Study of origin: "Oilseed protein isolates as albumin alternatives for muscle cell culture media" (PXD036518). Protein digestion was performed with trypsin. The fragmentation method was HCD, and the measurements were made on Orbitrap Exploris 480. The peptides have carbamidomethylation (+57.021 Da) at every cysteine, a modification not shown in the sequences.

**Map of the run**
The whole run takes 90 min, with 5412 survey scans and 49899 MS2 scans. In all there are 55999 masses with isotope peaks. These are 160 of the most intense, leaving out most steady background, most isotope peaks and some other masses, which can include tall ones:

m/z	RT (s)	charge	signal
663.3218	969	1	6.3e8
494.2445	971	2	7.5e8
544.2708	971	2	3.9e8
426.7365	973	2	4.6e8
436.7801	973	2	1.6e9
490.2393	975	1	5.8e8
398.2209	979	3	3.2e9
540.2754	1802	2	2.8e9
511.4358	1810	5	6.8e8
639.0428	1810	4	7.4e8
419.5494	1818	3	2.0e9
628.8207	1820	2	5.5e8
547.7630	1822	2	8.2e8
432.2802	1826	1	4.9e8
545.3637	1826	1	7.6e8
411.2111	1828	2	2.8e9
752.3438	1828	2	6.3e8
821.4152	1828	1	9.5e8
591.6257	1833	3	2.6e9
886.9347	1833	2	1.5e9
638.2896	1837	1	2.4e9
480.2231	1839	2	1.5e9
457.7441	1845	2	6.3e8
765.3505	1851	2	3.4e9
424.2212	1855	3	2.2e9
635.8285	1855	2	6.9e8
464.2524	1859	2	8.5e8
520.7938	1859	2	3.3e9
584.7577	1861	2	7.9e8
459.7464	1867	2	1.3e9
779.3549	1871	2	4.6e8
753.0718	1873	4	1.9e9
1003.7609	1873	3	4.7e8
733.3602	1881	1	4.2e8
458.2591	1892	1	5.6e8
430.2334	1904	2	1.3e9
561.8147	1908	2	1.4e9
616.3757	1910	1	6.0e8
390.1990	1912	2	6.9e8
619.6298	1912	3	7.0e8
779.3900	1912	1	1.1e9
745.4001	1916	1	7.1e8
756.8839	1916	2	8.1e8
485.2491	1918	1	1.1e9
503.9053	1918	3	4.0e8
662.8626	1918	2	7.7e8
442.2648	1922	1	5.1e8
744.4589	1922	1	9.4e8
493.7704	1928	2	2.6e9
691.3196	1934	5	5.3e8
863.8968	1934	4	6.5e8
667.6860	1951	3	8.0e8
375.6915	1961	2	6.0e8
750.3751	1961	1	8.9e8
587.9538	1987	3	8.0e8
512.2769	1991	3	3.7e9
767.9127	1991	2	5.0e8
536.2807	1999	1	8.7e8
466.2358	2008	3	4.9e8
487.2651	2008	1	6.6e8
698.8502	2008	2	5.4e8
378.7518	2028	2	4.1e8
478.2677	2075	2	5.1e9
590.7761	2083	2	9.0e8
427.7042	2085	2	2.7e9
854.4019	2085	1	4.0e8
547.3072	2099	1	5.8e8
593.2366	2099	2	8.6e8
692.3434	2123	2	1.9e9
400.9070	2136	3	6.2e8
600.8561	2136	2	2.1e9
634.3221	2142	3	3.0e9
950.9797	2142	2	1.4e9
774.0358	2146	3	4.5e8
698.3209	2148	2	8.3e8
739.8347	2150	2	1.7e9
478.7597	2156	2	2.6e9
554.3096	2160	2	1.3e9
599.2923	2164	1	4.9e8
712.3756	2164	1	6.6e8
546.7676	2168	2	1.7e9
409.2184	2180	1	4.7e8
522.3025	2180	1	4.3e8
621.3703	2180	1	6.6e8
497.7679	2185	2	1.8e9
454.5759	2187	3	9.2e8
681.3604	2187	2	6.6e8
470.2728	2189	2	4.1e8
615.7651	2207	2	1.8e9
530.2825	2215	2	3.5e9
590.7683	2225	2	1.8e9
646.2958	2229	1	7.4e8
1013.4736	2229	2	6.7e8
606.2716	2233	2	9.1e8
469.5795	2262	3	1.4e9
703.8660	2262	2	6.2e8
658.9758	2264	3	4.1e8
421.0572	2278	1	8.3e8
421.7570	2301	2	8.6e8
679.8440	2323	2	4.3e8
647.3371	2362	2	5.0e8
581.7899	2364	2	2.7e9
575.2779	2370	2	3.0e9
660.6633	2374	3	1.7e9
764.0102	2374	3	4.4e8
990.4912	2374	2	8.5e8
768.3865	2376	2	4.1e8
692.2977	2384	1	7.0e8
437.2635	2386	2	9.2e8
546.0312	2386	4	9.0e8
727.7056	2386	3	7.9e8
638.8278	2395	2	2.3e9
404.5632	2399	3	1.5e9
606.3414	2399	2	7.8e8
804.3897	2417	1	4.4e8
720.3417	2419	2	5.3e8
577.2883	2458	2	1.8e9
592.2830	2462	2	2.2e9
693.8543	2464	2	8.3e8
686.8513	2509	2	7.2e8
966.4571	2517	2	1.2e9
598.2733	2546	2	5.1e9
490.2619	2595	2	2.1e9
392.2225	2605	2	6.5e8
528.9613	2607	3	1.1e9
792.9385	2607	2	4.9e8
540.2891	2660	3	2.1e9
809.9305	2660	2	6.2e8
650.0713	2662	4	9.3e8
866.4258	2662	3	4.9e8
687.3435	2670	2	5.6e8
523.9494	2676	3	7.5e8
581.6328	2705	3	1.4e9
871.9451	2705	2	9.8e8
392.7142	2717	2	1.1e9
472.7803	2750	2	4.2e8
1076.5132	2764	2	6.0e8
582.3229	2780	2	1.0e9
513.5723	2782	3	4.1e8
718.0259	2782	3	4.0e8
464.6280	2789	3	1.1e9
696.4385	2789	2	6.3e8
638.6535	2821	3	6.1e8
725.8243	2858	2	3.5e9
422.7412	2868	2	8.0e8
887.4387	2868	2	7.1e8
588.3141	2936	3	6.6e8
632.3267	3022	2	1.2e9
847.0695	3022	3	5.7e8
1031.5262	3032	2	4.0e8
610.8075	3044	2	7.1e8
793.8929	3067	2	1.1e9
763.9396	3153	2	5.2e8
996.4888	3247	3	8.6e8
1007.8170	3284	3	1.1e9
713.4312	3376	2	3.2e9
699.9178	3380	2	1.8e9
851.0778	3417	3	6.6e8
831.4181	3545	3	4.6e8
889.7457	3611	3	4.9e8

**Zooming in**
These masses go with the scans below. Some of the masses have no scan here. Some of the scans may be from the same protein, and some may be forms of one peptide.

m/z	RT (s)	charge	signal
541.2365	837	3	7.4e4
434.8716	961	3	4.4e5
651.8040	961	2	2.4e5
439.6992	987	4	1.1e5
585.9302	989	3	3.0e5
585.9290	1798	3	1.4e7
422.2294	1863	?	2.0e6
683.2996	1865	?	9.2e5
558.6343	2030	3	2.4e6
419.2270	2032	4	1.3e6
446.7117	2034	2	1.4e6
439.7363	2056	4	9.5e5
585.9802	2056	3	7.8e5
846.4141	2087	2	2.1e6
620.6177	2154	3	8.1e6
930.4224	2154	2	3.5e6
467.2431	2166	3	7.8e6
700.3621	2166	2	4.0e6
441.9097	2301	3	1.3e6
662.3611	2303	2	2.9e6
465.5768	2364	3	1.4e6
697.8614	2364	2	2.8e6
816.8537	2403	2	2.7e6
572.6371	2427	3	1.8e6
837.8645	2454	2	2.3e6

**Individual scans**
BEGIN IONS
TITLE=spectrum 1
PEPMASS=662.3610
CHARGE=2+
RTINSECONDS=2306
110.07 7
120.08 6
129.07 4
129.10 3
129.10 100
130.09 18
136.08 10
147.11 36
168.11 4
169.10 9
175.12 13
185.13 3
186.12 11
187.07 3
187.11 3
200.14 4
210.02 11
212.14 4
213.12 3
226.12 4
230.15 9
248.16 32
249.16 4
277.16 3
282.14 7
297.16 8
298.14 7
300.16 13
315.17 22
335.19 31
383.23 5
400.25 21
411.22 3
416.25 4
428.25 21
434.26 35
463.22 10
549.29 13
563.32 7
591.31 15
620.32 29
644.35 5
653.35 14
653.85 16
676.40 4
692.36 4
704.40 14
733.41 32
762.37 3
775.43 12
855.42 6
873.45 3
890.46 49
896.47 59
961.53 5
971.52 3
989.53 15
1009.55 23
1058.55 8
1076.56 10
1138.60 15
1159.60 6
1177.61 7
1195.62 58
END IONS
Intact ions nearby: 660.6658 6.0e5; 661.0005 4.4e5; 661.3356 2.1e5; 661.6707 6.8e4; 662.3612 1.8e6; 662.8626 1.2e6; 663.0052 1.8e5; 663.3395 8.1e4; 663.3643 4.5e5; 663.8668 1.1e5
Explained peaks: y1-H2O = 129.10; y8 = 896.47; y11 = 1195.62; b8 = 890.46; y1 = 147.11; y4 = 434.26; y7 = 733.41; y2 = 248.16; y3 = 335.19; y6 = 620.32; y9 = 1009.55; b3 = 315.17; a4 = 400.25; b4 = 428.25; y1-NH3 = 130.09; prec-NH3^2+ = 653.85; b5 = 591.31; b9 = 989.53; y10 = 1138.60; b6 = 704.40; prec-H2O^2+ = 653.35; y5 = 549.29; int. GEI = 300.16; b7 = 775.43; b2 = 186.12; b10 = 1076.56; int. GEIY = 463.22; Y immonium = 136.08; b2-NH3 = 169.10; y2-H2O = 230.15; b3-H2O = 297.16; b10-H2O = 1058.55; a5 = 563.32; int. GEI-H2O = 282.14; b3-NH3 = 298.14; b11 = 1177.61; b11-H2O = 1159.60; a9 = 961.53; b2-H2O = 168.11; a6 = 676.40; int. IY-CO = 249.16; y4-H2O = 416.25; int. VS = 187.11; int. IY = 277.16; b9-H2O = 971.52; int. LA = 185.13; int. GE = 187.07; b4-NH3 = 411.22
Best hit: KGEIYLADVSTK (99%)

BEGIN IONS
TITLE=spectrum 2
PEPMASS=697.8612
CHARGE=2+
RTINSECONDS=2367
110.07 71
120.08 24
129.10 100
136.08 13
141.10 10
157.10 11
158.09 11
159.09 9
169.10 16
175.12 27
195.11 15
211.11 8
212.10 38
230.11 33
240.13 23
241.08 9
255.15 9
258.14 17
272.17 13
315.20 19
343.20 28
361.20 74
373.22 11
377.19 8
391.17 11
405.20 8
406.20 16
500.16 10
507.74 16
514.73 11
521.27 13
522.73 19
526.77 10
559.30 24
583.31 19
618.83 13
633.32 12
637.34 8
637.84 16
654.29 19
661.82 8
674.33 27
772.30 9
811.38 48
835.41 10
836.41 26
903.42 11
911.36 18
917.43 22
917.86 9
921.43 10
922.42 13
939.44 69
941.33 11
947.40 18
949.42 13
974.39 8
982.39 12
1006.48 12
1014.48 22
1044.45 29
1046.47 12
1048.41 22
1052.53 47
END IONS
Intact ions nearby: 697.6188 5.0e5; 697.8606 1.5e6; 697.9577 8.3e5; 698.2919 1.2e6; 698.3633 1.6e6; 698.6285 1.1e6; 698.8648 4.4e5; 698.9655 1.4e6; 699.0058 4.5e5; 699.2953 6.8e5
Explained peaks: b7^2+ = 361.20; H immonium = 110.07; y7 = 939.44; y6 = 811.38; y8 = 1052.53; b3-H2O = 212.10; b3 = 230.11; b4 = 343.20; y1 = 175.12; y5 = 674.33; y4 = 559.30; y9^2+ = 583.31; a4 = 315.20; y6^2+ = 406.20; y2 = 272.17; y7-NH3 = 922.42; y10^2+ = 618.83; y1-NH3 = 158.09; y3 = 373.22; y8^2+ = 526.77; y7-H2O = 921.43; W immonium = 159.09; y2-NH3 = 255.15
Best hit: ASALIQHDWTPR (99%)

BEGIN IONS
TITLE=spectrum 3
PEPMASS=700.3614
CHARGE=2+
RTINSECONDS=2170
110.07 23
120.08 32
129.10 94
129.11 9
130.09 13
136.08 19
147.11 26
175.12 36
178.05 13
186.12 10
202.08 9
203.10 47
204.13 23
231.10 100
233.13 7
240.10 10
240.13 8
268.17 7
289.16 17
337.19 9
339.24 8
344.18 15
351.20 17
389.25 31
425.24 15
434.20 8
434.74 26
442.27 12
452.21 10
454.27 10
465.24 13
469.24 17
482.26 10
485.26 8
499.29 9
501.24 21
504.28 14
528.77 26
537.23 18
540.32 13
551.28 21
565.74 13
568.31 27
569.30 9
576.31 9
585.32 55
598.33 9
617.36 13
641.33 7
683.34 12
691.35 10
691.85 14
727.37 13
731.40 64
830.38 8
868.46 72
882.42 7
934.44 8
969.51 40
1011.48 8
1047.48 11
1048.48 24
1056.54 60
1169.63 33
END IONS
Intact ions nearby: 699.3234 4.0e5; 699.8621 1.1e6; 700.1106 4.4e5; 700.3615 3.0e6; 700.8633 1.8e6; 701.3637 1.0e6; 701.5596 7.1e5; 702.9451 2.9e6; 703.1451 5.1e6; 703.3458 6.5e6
Explained peaks: b2 = 231.10; y7 = 868.46; y6 = 731.40; y9 = 1056.54; y10^2+ = 585.32; a2 = 203.10; y8 = 969.51; y1 = 175.12; y10 = 1169.63; y3 = 389.25; y9^2+ = 528.77; y7^2+ = 434.74; H immonium = 110.07; b3 = 344.18; y4 = 504.28; prec-NH3^2+ = 691.85; y5 = 617.36; prec-H2O^2+ = 691.35; y10-H2O^2+ = 576.31; y8^2+ = 485.26; b9 = 1011.48
Best hit: TELSTHNIDTIR (99%)

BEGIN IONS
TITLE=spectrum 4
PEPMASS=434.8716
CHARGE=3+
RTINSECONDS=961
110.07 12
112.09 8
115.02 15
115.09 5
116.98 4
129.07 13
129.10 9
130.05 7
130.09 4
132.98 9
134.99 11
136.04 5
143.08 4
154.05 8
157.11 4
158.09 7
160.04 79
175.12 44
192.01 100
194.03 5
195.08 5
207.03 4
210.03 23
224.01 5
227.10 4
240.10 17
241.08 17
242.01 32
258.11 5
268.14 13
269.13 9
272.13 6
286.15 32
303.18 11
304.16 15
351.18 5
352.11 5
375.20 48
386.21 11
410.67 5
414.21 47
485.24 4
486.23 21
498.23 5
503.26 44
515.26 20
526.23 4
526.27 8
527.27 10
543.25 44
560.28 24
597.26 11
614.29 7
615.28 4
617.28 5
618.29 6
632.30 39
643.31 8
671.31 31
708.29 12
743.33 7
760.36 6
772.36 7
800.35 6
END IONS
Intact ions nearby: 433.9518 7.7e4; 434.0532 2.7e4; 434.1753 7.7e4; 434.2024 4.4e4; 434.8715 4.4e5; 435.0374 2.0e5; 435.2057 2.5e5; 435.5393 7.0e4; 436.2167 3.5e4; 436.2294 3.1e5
Explained peaks: y3 = 375.20; b3 = 414.21; b4 = 543.25; y1 = 175.12; y4 = 503.26; y5 = 632.30; b2 = 286.15; b5 = 671.31; y4-NH3 = 486.23; a4 = 515.26; int. EQ-H2O = 240.10; y2 = 304.16; b2-H2O = 268.14; a3 = 386.21; b2-NH3 = 269.13; R-NH3 immonium = 112.09; a5 = 643.31; y5-H2O = 614.29; a6 = 772.36; y1-NH3 = 158.09; y6-NH3 = 743.33; b4^2+ = 272.13; b6 = 800.35; y6 = 760.36; int. EQ = 258.11; y5-NH3 = 615.28; b4-NH3 = 526.23; y4-H2O = 485.24; y1-H2O = 157.11
Best hit: REQEQEQAER (99%)

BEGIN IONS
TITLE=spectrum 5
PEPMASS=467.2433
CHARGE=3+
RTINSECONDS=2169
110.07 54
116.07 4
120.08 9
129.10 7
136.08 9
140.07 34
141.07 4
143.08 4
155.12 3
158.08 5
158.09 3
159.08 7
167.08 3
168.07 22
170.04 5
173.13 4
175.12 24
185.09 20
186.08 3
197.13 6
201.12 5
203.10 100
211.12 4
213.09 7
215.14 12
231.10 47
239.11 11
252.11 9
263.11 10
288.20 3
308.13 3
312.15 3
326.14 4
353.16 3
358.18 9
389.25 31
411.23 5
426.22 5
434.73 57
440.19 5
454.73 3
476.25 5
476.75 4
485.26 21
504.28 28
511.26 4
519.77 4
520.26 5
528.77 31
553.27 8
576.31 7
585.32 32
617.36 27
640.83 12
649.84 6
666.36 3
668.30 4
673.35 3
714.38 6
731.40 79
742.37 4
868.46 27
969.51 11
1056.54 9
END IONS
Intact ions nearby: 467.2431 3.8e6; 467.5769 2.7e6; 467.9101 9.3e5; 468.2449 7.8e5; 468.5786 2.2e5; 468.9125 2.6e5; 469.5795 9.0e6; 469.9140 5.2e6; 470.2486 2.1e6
The same neutral mass as scan 3, in a different charge state and at about the same time. Shared peaks include that scan's y6, y7, y7^2+, y8, y8^2+, y9, y9^2+ and y10^2+.
Explained peaks: a2 = 203.10; y6 = 731.40; y7^2+ = 434.73; H immonium = 110.07; b2 = 231.10; y10^2+ = 585.32; y9^2+ = 528.77; y3 = 389.25; y4 = 504.28; y7 = 868.46; y5 = 617.36; y1 = 175.12; y8^2+ = 485.26; int. TI = 215.14; y11-H2O^2+ = 640.83; y8 = 969.51; int. TH = 239.11; y9 = 1056.54; int. HN = 252.11; b2-H2O = 213.09; y10-H2O^2+ = 576.31; y6-NH3 = 714.38; y11^2+ = 649.84; int. TI-H2O = 197.13; y9-NH3^2+ = 520.26; y8-H2O^2+ = 476.25; y7-NH3^2+ = 426.22; int. LS = 201.12; int. STHN = 440.19; int. LS-CO = 173.13; int. STH = 326.14; y9-H2O^2+ = 519.77; int. TH-CO = 211.12; y8-NH3^2+ = 476.75; int. THN = 353.16; y2 = 288.20; y1-NH3 = 158.09; int. STH-H2O = 308.13
Best hit: TELSTHNIDTIR (99%)

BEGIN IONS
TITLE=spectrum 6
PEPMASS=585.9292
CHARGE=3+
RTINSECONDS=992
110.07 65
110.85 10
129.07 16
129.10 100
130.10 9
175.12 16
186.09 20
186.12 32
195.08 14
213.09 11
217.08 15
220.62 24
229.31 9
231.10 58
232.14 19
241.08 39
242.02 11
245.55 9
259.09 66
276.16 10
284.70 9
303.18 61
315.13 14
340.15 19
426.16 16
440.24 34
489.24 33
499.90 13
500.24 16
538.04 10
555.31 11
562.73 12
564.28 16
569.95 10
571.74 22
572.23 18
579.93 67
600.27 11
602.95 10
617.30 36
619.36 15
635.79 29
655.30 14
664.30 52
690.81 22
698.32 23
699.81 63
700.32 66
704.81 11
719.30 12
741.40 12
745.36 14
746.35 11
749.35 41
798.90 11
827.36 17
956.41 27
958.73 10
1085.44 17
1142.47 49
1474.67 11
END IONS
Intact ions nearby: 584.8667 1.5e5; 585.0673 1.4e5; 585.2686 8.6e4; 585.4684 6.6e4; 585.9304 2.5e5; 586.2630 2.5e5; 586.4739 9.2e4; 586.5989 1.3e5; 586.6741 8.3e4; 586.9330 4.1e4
Explained peaks: prec-H2O^3+ = 579.93; b2 = 259.09; y13^2+ iso1 = 700.32; H immonium = 110.07; y13^2+ = 699.81; y3 = 303.18; a2 = 231.10; y12^2+ = 664.30; y10 = 1142.47; y14^2+ = 749.35; b2-H2O = 241.08; y4 = 440.24; int. GK = 186.12; y11^2+ = 635.79; y8 = 956.41; y4^2+ = 220.62; y6 = 698.32; y13-H2O^2+ = 690.81; y10^2+ = 571.74; b3-H2O = 340.15; y2 = 232.14; y7 = 827.36; y9 = 1085.44; int. AG = 129.07; y1 = 175.12; y14^3+ iso1 = 500.24; y14^3+ = 499.90; y10-H2O^2+ = 562.73
Best hit: EEVAGKGEEEEEHAGR (99%)

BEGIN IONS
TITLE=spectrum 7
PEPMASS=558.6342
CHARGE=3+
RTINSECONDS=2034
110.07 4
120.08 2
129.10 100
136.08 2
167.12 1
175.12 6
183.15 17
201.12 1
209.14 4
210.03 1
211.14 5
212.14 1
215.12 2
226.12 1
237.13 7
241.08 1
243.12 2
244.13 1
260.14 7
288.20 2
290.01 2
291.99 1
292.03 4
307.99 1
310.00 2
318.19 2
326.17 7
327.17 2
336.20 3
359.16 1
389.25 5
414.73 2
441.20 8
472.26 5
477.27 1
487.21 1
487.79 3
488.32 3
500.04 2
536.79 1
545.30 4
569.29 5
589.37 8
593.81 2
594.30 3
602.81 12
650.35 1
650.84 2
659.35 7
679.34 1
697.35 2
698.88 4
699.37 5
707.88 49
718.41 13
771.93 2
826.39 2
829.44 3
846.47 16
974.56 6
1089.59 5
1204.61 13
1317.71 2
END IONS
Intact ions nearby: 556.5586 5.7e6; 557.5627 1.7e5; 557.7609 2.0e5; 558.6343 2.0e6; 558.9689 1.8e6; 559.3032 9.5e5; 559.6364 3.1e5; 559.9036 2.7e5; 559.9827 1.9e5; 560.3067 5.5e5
Explained peaks: y12^2+ = 707.88; int. PI-CO = 183.15; y7 = 846.47; y6 = 718.41; y10 = 1204.61; y10^2+ = 602.81; y5 = 589.37; int. PIDD = 441.20; y11^2+ = 659.35; b2 = 260.14; int. PID = 326.17; y1 = 175.12; y8 = 974.56; y9 = 1089.59; y12^3+ = 472.26; y12-NH3^2+ = 699.37; y3 = 389.25; int. PI = 211.14; int. PIDDK = 569.29; y12-H2O^2+ = 698.88; y9^2+ = 545.30; y8^2+ = 487.79; y4 = 488.32; y10-NH3^2+ = 594.30; y7-NH3 = 829.44; b2-NH3 = 243.12; y13^2+ = 771.93; y10-H2O^2+ = 593.81; y11 = 1317.71; y7-H2O^2+ = 414.73; y11-NH3^2+ = 650.84; y2 = 288.20; int. DDK = 359.16; y9-NH3^2+ = 536.79; int. DDKQ = 487.21; int. TV = 201.12; int. DK = 244.13; y11-H2O^2+ = 650.35
Best hit: MKPIDDKQETVTIR (99%)

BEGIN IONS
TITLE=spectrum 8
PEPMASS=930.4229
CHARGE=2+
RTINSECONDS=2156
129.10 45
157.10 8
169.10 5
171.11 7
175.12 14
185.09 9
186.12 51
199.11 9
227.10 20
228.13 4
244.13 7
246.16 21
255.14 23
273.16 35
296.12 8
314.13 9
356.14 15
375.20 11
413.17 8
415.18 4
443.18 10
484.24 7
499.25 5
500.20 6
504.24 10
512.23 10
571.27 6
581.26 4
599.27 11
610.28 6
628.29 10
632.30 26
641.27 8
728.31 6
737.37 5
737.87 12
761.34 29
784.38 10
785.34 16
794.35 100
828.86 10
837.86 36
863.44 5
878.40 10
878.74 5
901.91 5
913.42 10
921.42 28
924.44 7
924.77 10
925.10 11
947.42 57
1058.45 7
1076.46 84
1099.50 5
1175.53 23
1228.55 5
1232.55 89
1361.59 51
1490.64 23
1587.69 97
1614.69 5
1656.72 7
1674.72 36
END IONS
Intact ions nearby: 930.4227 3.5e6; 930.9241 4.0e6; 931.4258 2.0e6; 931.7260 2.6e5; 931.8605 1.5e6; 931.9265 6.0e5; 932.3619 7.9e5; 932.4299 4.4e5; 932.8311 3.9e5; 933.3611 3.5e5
Explained peaks: y13^2+ = 794.35; y13 = 1587.69; y10 = 1232.55; y8 = 1076.46; y7 = 947.42; b2 = 186.12; y11 = 1361.59; int. GV-CO = 129.10; y14 = 1674.72; y14^2+ = 837.86; b3 = 273.16; y6 = 761.34; prec-H2O^2+ = 921.42; y5 = 632.30; y9 = 1175.53; b3-H2O = 255.14; y12 = 1490.64; y2 = 246.16; int. PE = 227.10; y13-H2O^2+ = 785.34; int. PEE = 356.14; y1 = 175.12; y3 = 375.20; b6 = 628.29; int. SPEE = 443.18; y14-H2O^2+ = 828.86; b8 = 784.38; y4 = 504.24; b9 = 913.42; int. PEEGV = 512.23; int. PE-CO = 199.11; int. SPE = 314.13; int. SP = 185.09; int. SPE-H2O = 296.12; int. GV = 157.10; int. PEEG = 413.17; int. PEEGVE = 641.27; y8-H2O = 1058.45; y14-H2O = 1656.72; b6-H2O = 610.28; b11 = 1228.55; b5 = 499.25; b14 = 1614.69; b10 = 1099.50; y15^2+ = 901.91; b2-NH3 = 169.10; int. EEGV = 415.18
Best hit: GKSPEEGVEWEQEEAR (99%)

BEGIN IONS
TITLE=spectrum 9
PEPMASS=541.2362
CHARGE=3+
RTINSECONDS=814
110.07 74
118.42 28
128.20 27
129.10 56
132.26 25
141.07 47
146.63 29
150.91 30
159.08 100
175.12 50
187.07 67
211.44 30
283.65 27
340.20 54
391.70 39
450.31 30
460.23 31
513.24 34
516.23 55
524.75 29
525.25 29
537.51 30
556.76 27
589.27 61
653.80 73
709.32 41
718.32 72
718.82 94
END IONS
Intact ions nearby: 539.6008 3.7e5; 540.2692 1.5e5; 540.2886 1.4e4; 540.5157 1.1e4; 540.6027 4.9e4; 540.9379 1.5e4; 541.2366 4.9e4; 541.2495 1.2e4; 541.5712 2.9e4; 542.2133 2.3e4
Explained peaks: a2 = 159.08; y12^2+ iso1 = 718.82; H immonium = 110.07; y11^2+ = 653.80; y12^2+ = 718.32; b2 = 187.07; y10^2+ = 589.27; y1 = 175.12; y12-H2O^2+ = 709.32; y7^2+ = 391.70; y8^2+ = 460.23; y9^2+ iso1 = 525.25; y9^2+ = 524.75
Best hit: GEEEEEHAGRGHER (98%)

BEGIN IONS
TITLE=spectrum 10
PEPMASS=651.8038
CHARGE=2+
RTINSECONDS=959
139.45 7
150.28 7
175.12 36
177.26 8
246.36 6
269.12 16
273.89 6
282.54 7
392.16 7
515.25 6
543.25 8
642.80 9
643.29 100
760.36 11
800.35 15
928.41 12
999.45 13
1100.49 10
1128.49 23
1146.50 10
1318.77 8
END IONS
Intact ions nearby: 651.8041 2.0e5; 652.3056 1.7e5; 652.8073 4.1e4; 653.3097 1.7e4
The same neutral mass as scan 4, in a different charge state and at about the same time. Recurring here: that scan's b4, b6, y1 and y6.
Explained peaks: prec-NH3^2+ = 643.29; y1 = 175.12; b9 = 1128.49; b2-NH3 = 269.12; b6 = 800.35; b8 = 999.45; b7 = 928.41; y6 = 760.36; y9 = 1146.50; a9 = 1100.49; prec-H2O^2+ = 642.80; b4 = 543.25; b6-NH3^2+ = 392.16; a4 = 515.25
Best hit: REQEQEQAER (99%)

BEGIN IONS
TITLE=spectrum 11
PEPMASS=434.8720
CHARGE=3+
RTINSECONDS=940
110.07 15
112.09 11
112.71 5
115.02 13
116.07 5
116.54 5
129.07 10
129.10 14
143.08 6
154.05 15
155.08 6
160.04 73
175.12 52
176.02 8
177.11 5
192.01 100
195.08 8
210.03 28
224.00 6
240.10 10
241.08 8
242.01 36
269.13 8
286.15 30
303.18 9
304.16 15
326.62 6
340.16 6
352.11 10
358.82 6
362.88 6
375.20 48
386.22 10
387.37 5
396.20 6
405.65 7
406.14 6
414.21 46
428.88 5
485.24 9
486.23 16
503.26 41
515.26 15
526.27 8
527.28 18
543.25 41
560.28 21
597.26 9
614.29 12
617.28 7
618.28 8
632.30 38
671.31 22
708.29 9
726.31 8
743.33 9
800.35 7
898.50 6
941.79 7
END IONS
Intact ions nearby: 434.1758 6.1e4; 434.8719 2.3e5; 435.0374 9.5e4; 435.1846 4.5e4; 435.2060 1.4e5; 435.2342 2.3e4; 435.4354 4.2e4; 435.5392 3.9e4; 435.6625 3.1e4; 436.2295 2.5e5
Same neutral mass as scan 10, at another charge and at about the same time. Recurring here: that scan's b4, b6 and y1.
Explained peaks: y1 = 175.12; y3 = 375.20; b3 = 414.21; b4 = 543.25; y4 = 503.26; y5 = 632.30; b2 = 286.15; b5 = 671.31; y4-NH3 = 486.23; y2 = 304.16; a4 = 515.26; y5-H2O = 614.29; R-NH3 immonium = 112.09; a3 = 386.22; y4-H2O = 485.24; y6-NH3 = 743.33; b2-NH3 = 269.13; b6 = 800.35; b3-H2O = 396.20
Best hit: REQEQEQAER (99%)

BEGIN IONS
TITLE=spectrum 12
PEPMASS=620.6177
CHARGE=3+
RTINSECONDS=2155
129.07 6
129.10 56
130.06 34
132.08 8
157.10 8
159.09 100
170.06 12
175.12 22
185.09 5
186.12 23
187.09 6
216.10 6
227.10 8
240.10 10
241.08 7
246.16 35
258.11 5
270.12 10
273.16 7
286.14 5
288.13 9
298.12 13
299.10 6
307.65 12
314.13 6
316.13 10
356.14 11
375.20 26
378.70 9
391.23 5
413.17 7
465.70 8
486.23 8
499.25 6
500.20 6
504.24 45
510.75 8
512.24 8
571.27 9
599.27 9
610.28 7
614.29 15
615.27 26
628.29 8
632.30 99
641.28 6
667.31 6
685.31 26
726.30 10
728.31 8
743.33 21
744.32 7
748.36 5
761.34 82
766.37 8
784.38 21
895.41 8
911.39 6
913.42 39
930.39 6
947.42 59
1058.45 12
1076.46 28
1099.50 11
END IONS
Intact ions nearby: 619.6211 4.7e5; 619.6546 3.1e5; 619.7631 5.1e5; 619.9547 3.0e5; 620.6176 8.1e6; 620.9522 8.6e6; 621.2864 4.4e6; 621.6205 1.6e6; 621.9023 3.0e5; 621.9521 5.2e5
Same neutral mass as scan 8, at another charge and at about the same time. Shared peaks include that scan's y1, y2, y3, y4, y5, y6, y7 and y8.
Explained peaks: W immonium = 159.09; y5 = 632.30; y6 = 761.34; y7 = 947.42; int. GV-CO = 129.10; y4 = 504.24; b9 = 913.42; y2 = 246.16; y8 = 1076.46; y3 = 375.20; b7 = 685.31; y5-NH3 = 615.27; b2 = 186.12; y1 = 175.12; b13^2+ = 743.33; b8 = 784.38; y5-H2O = 614.29; int. EW-H2O = 298.12; y8-H2O = 1058.45; y5-H2O^2+ = 307.65; b10 = 1099.50; int. PEE = 356.14; int. EW = 316.13; int. EQ-H2O = 240.10; int. EW-CO = 288.13; int. PE = 227.10; int. GV = 157.10; int. PEEGV = 512.24; y7-NH3^2+ = 465.70; b6 = 628.29; b8-H2O = 766.37; y4-H2O = 486.23; b9-H2O = 895.41; b6-H2O = 610.28; b3 = 273.16; int. PEEG = 413.17; y6-NH3 = 744.32; y7-NH3 = 930.39; int. PEEGVE = 641.28; b7-H2O = 667.31; int. SPE = 314.13; b5 = 499.25; int. EGV = 286.14; int. SP = 185.09; int. EQ = 258.11
Best hit: GKSPEEGVEWEQEEAR (99%)

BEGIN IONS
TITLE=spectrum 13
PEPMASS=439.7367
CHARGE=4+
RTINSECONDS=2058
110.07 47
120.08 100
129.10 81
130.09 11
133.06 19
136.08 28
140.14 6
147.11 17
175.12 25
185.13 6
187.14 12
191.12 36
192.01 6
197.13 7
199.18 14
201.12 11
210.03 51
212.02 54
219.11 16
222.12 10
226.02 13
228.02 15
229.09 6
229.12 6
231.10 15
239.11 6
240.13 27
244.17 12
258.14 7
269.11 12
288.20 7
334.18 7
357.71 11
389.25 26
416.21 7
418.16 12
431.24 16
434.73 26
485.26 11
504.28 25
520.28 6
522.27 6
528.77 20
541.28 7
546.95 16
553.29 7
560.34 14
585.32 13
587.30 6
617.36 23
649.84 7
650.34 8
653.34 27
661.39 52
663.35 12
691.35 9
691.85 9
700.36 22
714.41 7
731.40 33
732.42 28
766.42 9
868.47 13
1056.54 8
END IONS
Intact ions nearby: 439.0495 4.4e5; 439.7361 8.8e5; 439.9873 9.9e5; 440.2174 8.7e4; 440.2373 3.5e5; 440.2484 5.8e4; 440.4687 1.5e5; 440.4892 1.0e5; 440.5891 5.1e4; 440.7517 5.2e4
Compared with scan 3, the neutral mass is about 356.21 Da heavier. The peaks in common include that scan's y5, y6, y7, y7^2+, y8^2+, y9, y9^2+ and y10^2+. Shifted by that mass: that scan's b2 to 587.30 (b5 here).
Explained peaks: H immonium = 110.07; y6 = 731.40; y3 = 389.25; y7^2+ = 434.73; y4 = 504.28; y1 = 175.12; y5 = 617.36; y12^2+ = 700.36; y9^2+ = 528.77; y7 = 868.47; y10^2+ = 585.32; a2 = 201.12; y8^2+ = 485.26; y12-NH3^2+ = 691.85; y12-H2O^2+ = 691.35; y11^2+ iso1 = 650.34; y9 = 1056.54; y11^2+ = 649.84; y2 = 288.20; b5 = 587.30; b2 = 229.12
Best hit: VEKTELSTHNIDTIR (99%)

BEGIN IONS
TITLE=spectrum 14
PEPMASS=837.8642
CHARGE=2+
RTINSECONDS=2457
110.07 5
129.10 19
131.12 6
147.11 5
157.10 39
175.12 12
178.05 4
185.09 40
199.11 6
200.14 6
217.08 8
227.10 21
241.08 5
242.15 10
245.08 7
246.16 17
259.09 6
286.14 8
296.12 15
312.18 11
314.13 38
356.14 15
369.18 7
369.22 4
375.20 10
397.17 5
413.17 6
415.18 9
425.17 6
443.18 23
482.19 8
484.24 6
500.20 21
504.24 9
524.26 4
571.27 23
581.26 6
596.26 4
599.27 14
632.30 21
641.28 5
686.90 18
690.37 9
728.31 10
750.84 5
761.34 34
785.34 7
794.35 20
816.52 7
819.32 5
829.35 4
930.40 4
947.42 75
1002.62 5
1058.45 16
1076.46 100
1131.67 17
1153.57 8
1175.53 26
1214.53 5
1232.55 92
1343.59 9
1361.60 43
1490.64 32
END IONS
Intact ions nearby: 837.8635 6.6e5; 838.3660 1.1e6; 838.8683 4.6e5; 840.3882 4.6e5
Relative to scan 8, this peptide measures about 185.12 Da lighter. Shared peaks include scan 8's y6, y7, y8, y9, y10, y11, y12 and y13^2+. Moved by the same mass: that scan's b5 to 314.13 (b3 here), b6 to 443.18 (b4 here), b8 to 599.27 (b6 here), b9 to 728.31 (b7 here).
Explained peaks: y8 = 1076.46; y10 = 1232.55; y7 = 947.42; y11 = 1361.60; b2 = 185.09; a2 = 157.10; b3 = 314.13; y6 = 761.34; y12 = 1490.64; y9 = 1175.53; a6 = 571.27; b4 = 443.18; y5 = 632.30; b5 = 500.20; int. PE = 227.10; y13^2+ = 794.35; y2 = 246.16; y8-H2O = 1058.45; int. PEE = 356.14; b3-H2O = 296.12; b6 = 599.27; y1 = 175.12; b7 = 728.31; y3 = 375.20; y4 = 504.24; a4 = 415.18; y11-H2O = 1343.59; b5-H2O = 482.19; a3 = 286.14; y13-H2O^2+ = 785.34; int. EE = 259.09; int. PEEG = 413.17; int. PE-CO = 199.11; b6-H2O = 581.26; b4-H2O = 425.17; int. EE-H2O = 241.08; y10-H2O = 1214.53; int. PEEGVE = 641.28; prec-NH3^2+ = 829.35; y7-NH3 = 930.40
Best hit: SPEEGVEWEQEEAR (99%)

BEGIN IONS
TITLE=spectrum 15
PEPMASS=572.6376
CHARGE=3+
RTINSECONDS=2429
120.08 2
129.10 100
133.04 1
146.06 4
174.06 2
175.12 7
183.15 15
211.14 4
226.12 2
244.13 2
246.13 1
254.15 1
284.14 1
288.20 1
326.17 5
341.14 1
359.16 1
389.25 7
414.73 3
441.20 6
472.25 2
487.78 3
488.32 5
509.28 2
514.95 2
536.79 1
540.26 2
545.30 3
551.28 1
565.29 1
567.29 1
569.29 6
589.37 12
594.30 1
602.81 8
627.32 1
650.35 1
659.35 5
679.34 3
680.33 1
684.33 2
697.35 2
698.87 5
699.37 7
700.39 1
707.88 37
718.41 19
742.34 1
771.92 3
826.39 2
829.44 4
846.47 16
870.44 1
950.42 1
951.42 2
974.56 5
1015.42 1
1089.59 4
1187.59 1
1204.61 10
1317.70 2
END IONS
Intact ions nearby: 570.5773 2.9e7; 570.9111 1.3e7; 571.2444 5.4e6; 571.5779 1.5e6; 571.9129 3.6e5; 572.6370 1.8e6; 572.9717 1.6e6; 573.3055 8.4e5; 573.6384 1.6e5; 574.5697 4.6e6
Relative to scan 7, the neutral mass is about 42.01 Da heavier. Shared peaks include that scan's y9^2+, y10, y10^2+, y11, y11^2+, y12^2+, y12^3+ and y13^2+.
Explained peaks: y12^2+ = 707.88; y6 = 718.41; y7 = 846.47; int. PI-CO = 183.15; y5 = 589.37; y10 = 1204.61; y10^2+ = 602.81; y12-NH3^2+ = 699.37; y1 = 175.12; y3 = 389.25; int. PIDD = 441.20; int. PIDDK = 569.29; y12-H2O^2+ = 698.87; int. PID = 326.17; y8 = 974.56; y4 = 488.32; y11^2+ = 659.35; a1 = 146.06; y9 = 1089.59; int. PI = 211.14; y7-NH3 = 829.44; y7-H2O^2+ = 414.73; y9^2+ = 545.30; y8^2+ = 487.78; y13^2+ = 771.92; int. DK = 244.13; y12^3+ = 472.25; y13^3+ = 514.95; b1 = 174.06; int. PIDDKQ = 697.35; y11 = 1317.70; y10-NH3^2+ = 594.30; y2 = 288.20; b7 = 870.44; b5 = 627.32; b2-H2O = 284.14; int. DDK = 359.16; y10-NH3 = 1187.59; b6 = 742.34; y9-NH3^2+ = 536.79; y6-H2O = 700.39; y11-H2O^2+ = 650.35
Best hit: (ac)-MKPIDDKQETVTIR (99%)

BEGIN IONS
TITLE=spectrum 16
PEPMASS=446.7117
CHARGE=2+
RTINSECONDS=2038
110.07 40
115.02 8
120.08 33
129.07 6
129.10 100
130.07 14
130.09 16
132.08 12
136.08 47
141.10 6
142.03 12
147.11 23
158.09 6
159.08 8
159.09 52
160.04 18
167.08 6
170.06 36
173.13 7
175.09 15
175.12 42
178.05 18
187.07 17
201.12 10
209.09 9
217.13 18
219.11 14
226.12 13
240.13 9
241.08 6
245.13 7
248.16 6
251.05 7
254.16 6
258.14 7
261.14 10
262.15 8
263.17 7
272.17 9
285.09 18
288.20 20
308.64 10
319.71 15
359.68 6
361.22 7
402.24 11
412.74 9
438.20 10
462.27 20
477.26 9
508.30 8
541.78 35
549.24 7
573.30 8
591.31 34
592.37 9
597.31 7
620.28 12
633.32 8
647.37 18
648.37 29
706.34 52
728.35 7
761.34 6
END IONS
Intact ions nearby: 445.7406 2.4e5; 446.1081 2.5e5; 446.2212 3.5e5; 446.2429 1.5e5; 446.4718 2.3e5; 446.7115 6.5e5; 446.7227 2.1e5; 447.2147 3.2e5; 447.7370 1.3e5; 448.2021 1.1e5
Explained peaks: y6 = 706.34; W immonium = 159.09; y1 = 175.12; y5 = 591.31; y4 = 462.27; prec-NH3^2+ = 438.20; y5-H2O = 573.30; y2 = 262.15; y2-NH3 = 245.13; y3 = 361.22; y1-NH3 = 158.09
Best hit: WDETVSR (98%)

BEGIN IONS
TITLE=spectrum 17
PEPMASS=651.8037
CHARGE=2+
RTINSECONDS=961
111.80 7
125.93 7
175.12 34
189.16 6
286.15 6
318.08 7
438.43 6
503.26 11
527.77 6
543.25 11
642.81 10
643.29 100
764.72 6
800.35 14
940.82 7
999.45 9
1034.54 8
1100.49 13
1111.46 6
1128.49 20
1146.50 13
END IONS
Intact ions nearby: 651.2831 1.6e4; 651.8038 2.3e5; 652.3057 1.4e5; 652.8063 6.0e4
Same neutral mass as scan 4, at another charge and at about the same time. Shared peaks include that scan's b2, b4, b6, y1 and y4.
Explained peaks: prec-NH3^2+ = 643.29; y1 = 175.12; b9 = 1128.49; b6 = 800.35; a9 = 1100.49; y9 = 1146.50; b4 = 543.25; y4 = 503.26; prec-H2O^2+ = 642.81; b8 = 999.45; b2 = 286.15; b9-NH3 = 1111.46
Best hit: REQEQEQAER (99%)

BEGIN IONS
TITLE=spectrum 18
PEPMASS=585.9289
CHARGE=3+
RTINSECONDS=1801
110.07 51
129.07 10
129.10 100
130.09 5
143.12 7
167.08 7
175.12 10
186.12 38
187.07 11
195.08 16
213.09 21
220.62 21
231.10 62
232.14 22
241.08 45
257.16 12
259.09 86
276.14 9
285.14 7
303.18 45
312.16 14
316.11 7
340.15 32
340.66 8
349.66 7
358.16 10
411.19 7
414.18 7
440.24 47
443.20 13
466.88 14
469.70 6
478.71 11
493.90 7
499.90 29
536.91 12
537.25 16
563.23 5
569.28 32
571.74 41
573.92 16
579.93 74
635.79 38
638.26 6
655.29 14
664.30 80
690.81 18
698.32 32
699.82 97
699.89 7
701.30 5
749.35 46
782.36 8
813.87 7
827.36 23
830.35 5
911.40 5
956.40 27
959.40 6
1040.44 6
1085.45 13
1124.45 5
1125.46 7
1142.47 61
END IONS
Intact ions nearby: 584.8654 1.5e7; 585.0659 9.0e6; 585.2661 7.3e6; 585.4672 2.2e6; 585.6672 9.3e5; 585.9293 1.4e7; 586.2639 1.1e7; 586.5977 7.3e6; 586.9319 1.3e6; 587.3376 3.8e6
Same precursor as scan 6, but 13 min later. Shared peaks include that scan's y9, y10, y10^2+, y11^2+, y12^2+, y13^2+, y14^2+ and y14^3+.
Explained peaks: y13^2+ = 699.82; b2 = 259.09; y12^2+ = 664.30; prec-H2O^3+ = 579.93; a2 = 231.10; y10 = 1142.47; H immonium = 110.07; y4 = 440.24; y14^2+ = 749.35; b2-H2O = 241.08; y3 = 303.18; y10^2+ = 571.74; int. GK = 186.12; y11^2+ = 635.79; b3-H2O = 340.15; y5 = 569.28; y6 = 698.32; y14^3+ = 499.90; y8 = 956.40; y7 = 827.36; y2 = 232.14; y4^2+ = 220.62; y13-H2O^2+ = 690.81; y13^3+ = 466.88; y12-H2O^2+ = 655.29; y9 = 1085.45; int. AGK = 257.16; int. GE = 187.07; y8^2+ = 478.71; b3 = 358.16; int. AG = 129.07; y1 = 175.12; y5-H2O^2+ = 276.14; y6-H2O^2+ = 340.66; b8-H2O = 782.36; y7^2+ = 414.18; y6^2+ = 349.66; y15^2+ = 813.87; y10-H2O iso1 = 1125.46; y5^2+ = 285.14; b4-H2O = 411.19; int. GEE = 316.11; y8-H2O^2+ = 469.70; b10-H2O = 1040.44; y10-H2O = 1124.45; b9-H2O = 911.40
Best hit: EEVAGKGEEEEEHAGR (99%)

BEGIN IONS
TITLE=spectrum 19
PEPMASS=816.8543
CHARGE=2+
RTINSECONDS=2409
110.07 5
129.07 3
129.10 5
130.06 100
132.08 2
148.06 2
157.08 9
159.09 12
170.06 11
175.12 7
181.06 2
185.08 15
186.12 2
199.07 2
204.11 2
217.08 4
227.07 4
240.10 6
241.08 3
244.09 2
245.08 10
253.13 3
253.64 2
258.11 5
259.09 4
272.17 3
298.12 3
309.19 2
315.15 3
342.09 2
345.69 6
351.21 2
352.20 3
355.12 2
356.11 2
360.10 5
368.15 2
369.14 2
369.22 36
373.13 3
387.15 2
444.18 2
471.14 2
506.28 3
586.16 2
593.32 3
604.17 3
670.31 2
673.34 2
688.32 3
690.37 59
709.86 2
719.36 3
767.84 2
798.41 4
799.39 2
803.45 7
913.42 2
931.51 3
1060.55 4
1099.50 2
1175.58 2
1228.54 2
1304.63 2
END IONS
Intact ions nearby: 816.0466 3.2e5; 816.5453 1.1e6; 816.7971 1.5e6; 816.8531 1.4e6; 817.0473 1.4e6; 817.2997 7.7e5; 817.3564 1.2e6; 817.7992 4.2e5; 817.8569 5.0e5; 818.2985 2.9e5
Compared with scan 8, this peptide measures about 227.14 Da lighter. Recurring here: scan 8's b2, b9, b10 and b11. Moved by the same mass: scan 8's y3 to 148.06 (y1 here).
Explained peaks: W immonium = 159.09; y2-H2O = 259.09; b4-H2O = 352.20; y1 = 148.06; b9 = 913.42; b11 = 1228.54; b2 = 186.12; b10 = 1099.50; y3-H2O = 387.15
Best hit: GKSPEEGVEWEQEE (80%)

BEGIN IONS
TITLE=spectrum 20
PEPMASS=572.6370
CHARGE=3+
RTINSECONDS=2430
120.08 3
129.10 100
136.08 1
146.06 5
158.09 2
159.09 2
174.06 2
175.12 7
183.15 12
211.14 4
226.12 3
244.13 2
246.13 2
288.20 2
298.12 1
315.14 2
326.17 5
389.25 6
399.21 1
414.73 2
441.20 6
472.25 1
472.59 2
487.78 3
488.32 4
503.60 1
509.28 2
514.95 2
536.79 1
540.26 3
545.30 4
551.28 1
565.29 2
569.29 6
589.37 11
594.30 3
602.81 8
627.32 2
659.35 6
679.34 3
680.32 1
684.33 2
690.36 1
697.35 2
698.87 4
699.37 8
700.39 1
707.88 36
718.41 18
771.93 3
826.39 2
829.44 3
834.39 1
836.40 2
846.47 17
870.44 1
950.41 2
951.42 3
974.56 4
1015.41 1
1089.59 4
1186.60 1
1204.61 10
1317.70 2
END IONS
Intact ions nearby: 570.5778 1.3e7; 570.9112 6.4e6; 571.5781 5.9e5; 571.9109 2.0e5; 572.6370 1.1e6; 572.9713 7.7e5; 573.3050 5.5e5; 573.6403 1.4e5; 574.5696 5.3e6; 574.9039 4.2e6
Same precursor as scan 15 and at about the same time. Recurring here: that scan's y10, y10^2+, y11, y11^2+, y12^2+, y12^3+, y13^2+ and y13^3+.
Explained peaks: y12^2+ = 707.88; y6 = 718.41; y7 = 846.47; int. PI-CO = 183.15; y5 = 589.37; y10 = 1204.61; y12-NH3^2+ = 699.37; y10^2+ = 602.81; y1 = 175.12; y3 = 389.25; y11^2+ = 659.35; int. PIDDK = 569.29; int. PIDD = 441.20; a1 = 146.06; int. PID = 326.17; y8 = 974.56; y4 = 488.32; y12-H2O^2+ = 698.87; y9 = 1089.59; y9^2+ = 545.30; int. PI = 211.14; y7-NH3 = 829.44; y10-NH3^2+ = 594.30; y13^2+ = 771.93; y8^2+ = 487.78; y7-H2O^2+ = 414.73; y13^3+ = 514.95; int. DK = 244.13; y2 = 288.20; y12^3+ iso1 = 472.59; b5 = 627.32; int. PIDDKQ = 697.35; y1-NH3 = 158.09; b1 = 174.06; y11 = 1317.70; y12^3+ = 472.25; b7 = 870.44; b3 = 399.21; y6-H2O = 700.39; y9-NH3^2+ = 536.79; y10-H2O = 1186.60
Best hit: (ac)-MKPIDDKQETVTIR (99%)

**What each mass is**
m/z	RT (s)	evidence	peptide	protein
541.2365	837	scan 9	GEEEEEHAGRGHER	Cupin type-1 domain-containing protein (I1LHP6)
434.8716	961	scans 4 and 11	REQEQEQAER	Cupin type-1 domain-containing protein (I1LHP6)
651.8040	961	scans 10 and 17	REQEQEQAER	Cupin type-1 domain-containing protein (I1LHP6)
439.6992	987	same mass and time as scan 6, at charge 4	EEVAGKGEEEEEHAGR	Cupin type-1 domain-containing protein (I1LHP6)
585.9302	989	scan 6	EEVAGKGEEEEEHAGR	Cupin type-1 domain-containing protein (I1LHP6)
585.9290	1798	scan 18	EEVAGKGEEEEEHAGR	Cupin type-1 domain-containing protein (I1LHP6)
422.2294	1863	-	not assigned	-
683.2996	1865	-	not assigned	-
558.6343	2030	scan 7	MKPIDDKQETVTIR	Uncharacterized protein (I1NAI0)
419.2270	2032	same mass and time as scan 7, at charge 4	MKPIDDKQETVTIR	Uncharacterized protein (I1NAI0)
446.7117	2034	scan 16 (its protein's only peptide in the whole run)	WDETVSR	dihydropyrimidinase (I1JIW1) (rests on one peptide)
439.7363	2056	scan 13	VEKTELSTHNIDTIR	Uncharacterized protein (I1NAI0)
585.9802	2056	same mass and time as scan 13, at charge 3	VEKTELSTHNIDTIR	Uncharacterized protein (I1NAI0)
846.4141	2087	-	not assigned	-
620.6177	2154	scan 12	GKSPEEGVEWEQEEAR	Cupin type-1 domain-containing protein (I1LHP6)
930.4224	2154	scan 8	GKSPEEGVEWEQEEAR	Cupin type-1 domain-containing protein (I1LHP6)
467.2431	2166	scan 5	TELSTHNIDTIR	Uncharacterized protein (I1NAI0)
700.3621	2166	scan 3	TELSTHNIDTIR	Uncharacterized protein (I1NAI0)
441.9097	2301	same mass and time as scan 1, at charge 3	KGEIYLADVSTK	Uncharacterized protein (C6TGZ7)
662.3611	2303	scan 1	KGEIYLADVSTK	Uncharacterized protein (C6TGZ7)
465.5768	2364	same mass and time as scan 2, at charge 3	ASALIQHDWTPR	Uncharacterized protein (C6TGZ7)
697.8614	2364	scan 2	ASALIQHDWTPR	Uncharacterized protein (C6TGZ7)
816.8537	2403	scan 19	GKSPEEGVEWEQEE (uncertain)	Cupin type-1 domain-containing protein (I1LHP6), if the peptide is right
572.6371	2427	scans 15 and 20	(ac)-MKPIDDKQETVTIR	Uncharacterized protein (I1NAI0)
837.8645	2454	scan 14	SPEEGVEWEQEEAR	Cupin type-1 domain-containing protein (I1LHP6)

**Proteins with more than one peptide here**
- Scans 1 and 2: 2 peptides of Uncharacterized protein (LOC100805016, C6TGZ7). These scans cover residues 48-59 and 237-248 of its 276 residues.
- Scans 3, 5, 7, 13, 15 and 20: 3 peptides of Uncharacterized protein (LOC100808941, I1NAI0). These scans cover residues 1-14 and 26-40 of its 146 residues.
- Scans 4, 6, 8, 9, 10, 11, 12, 14, 17 and 18: 5 peptides of Cupin type-1 domain-containing protein (LOC100813415, I1LHP6). These scans cover residues 589-608, 618-627 and 668-683 of its 696 residues. Scan 19 may belong here too.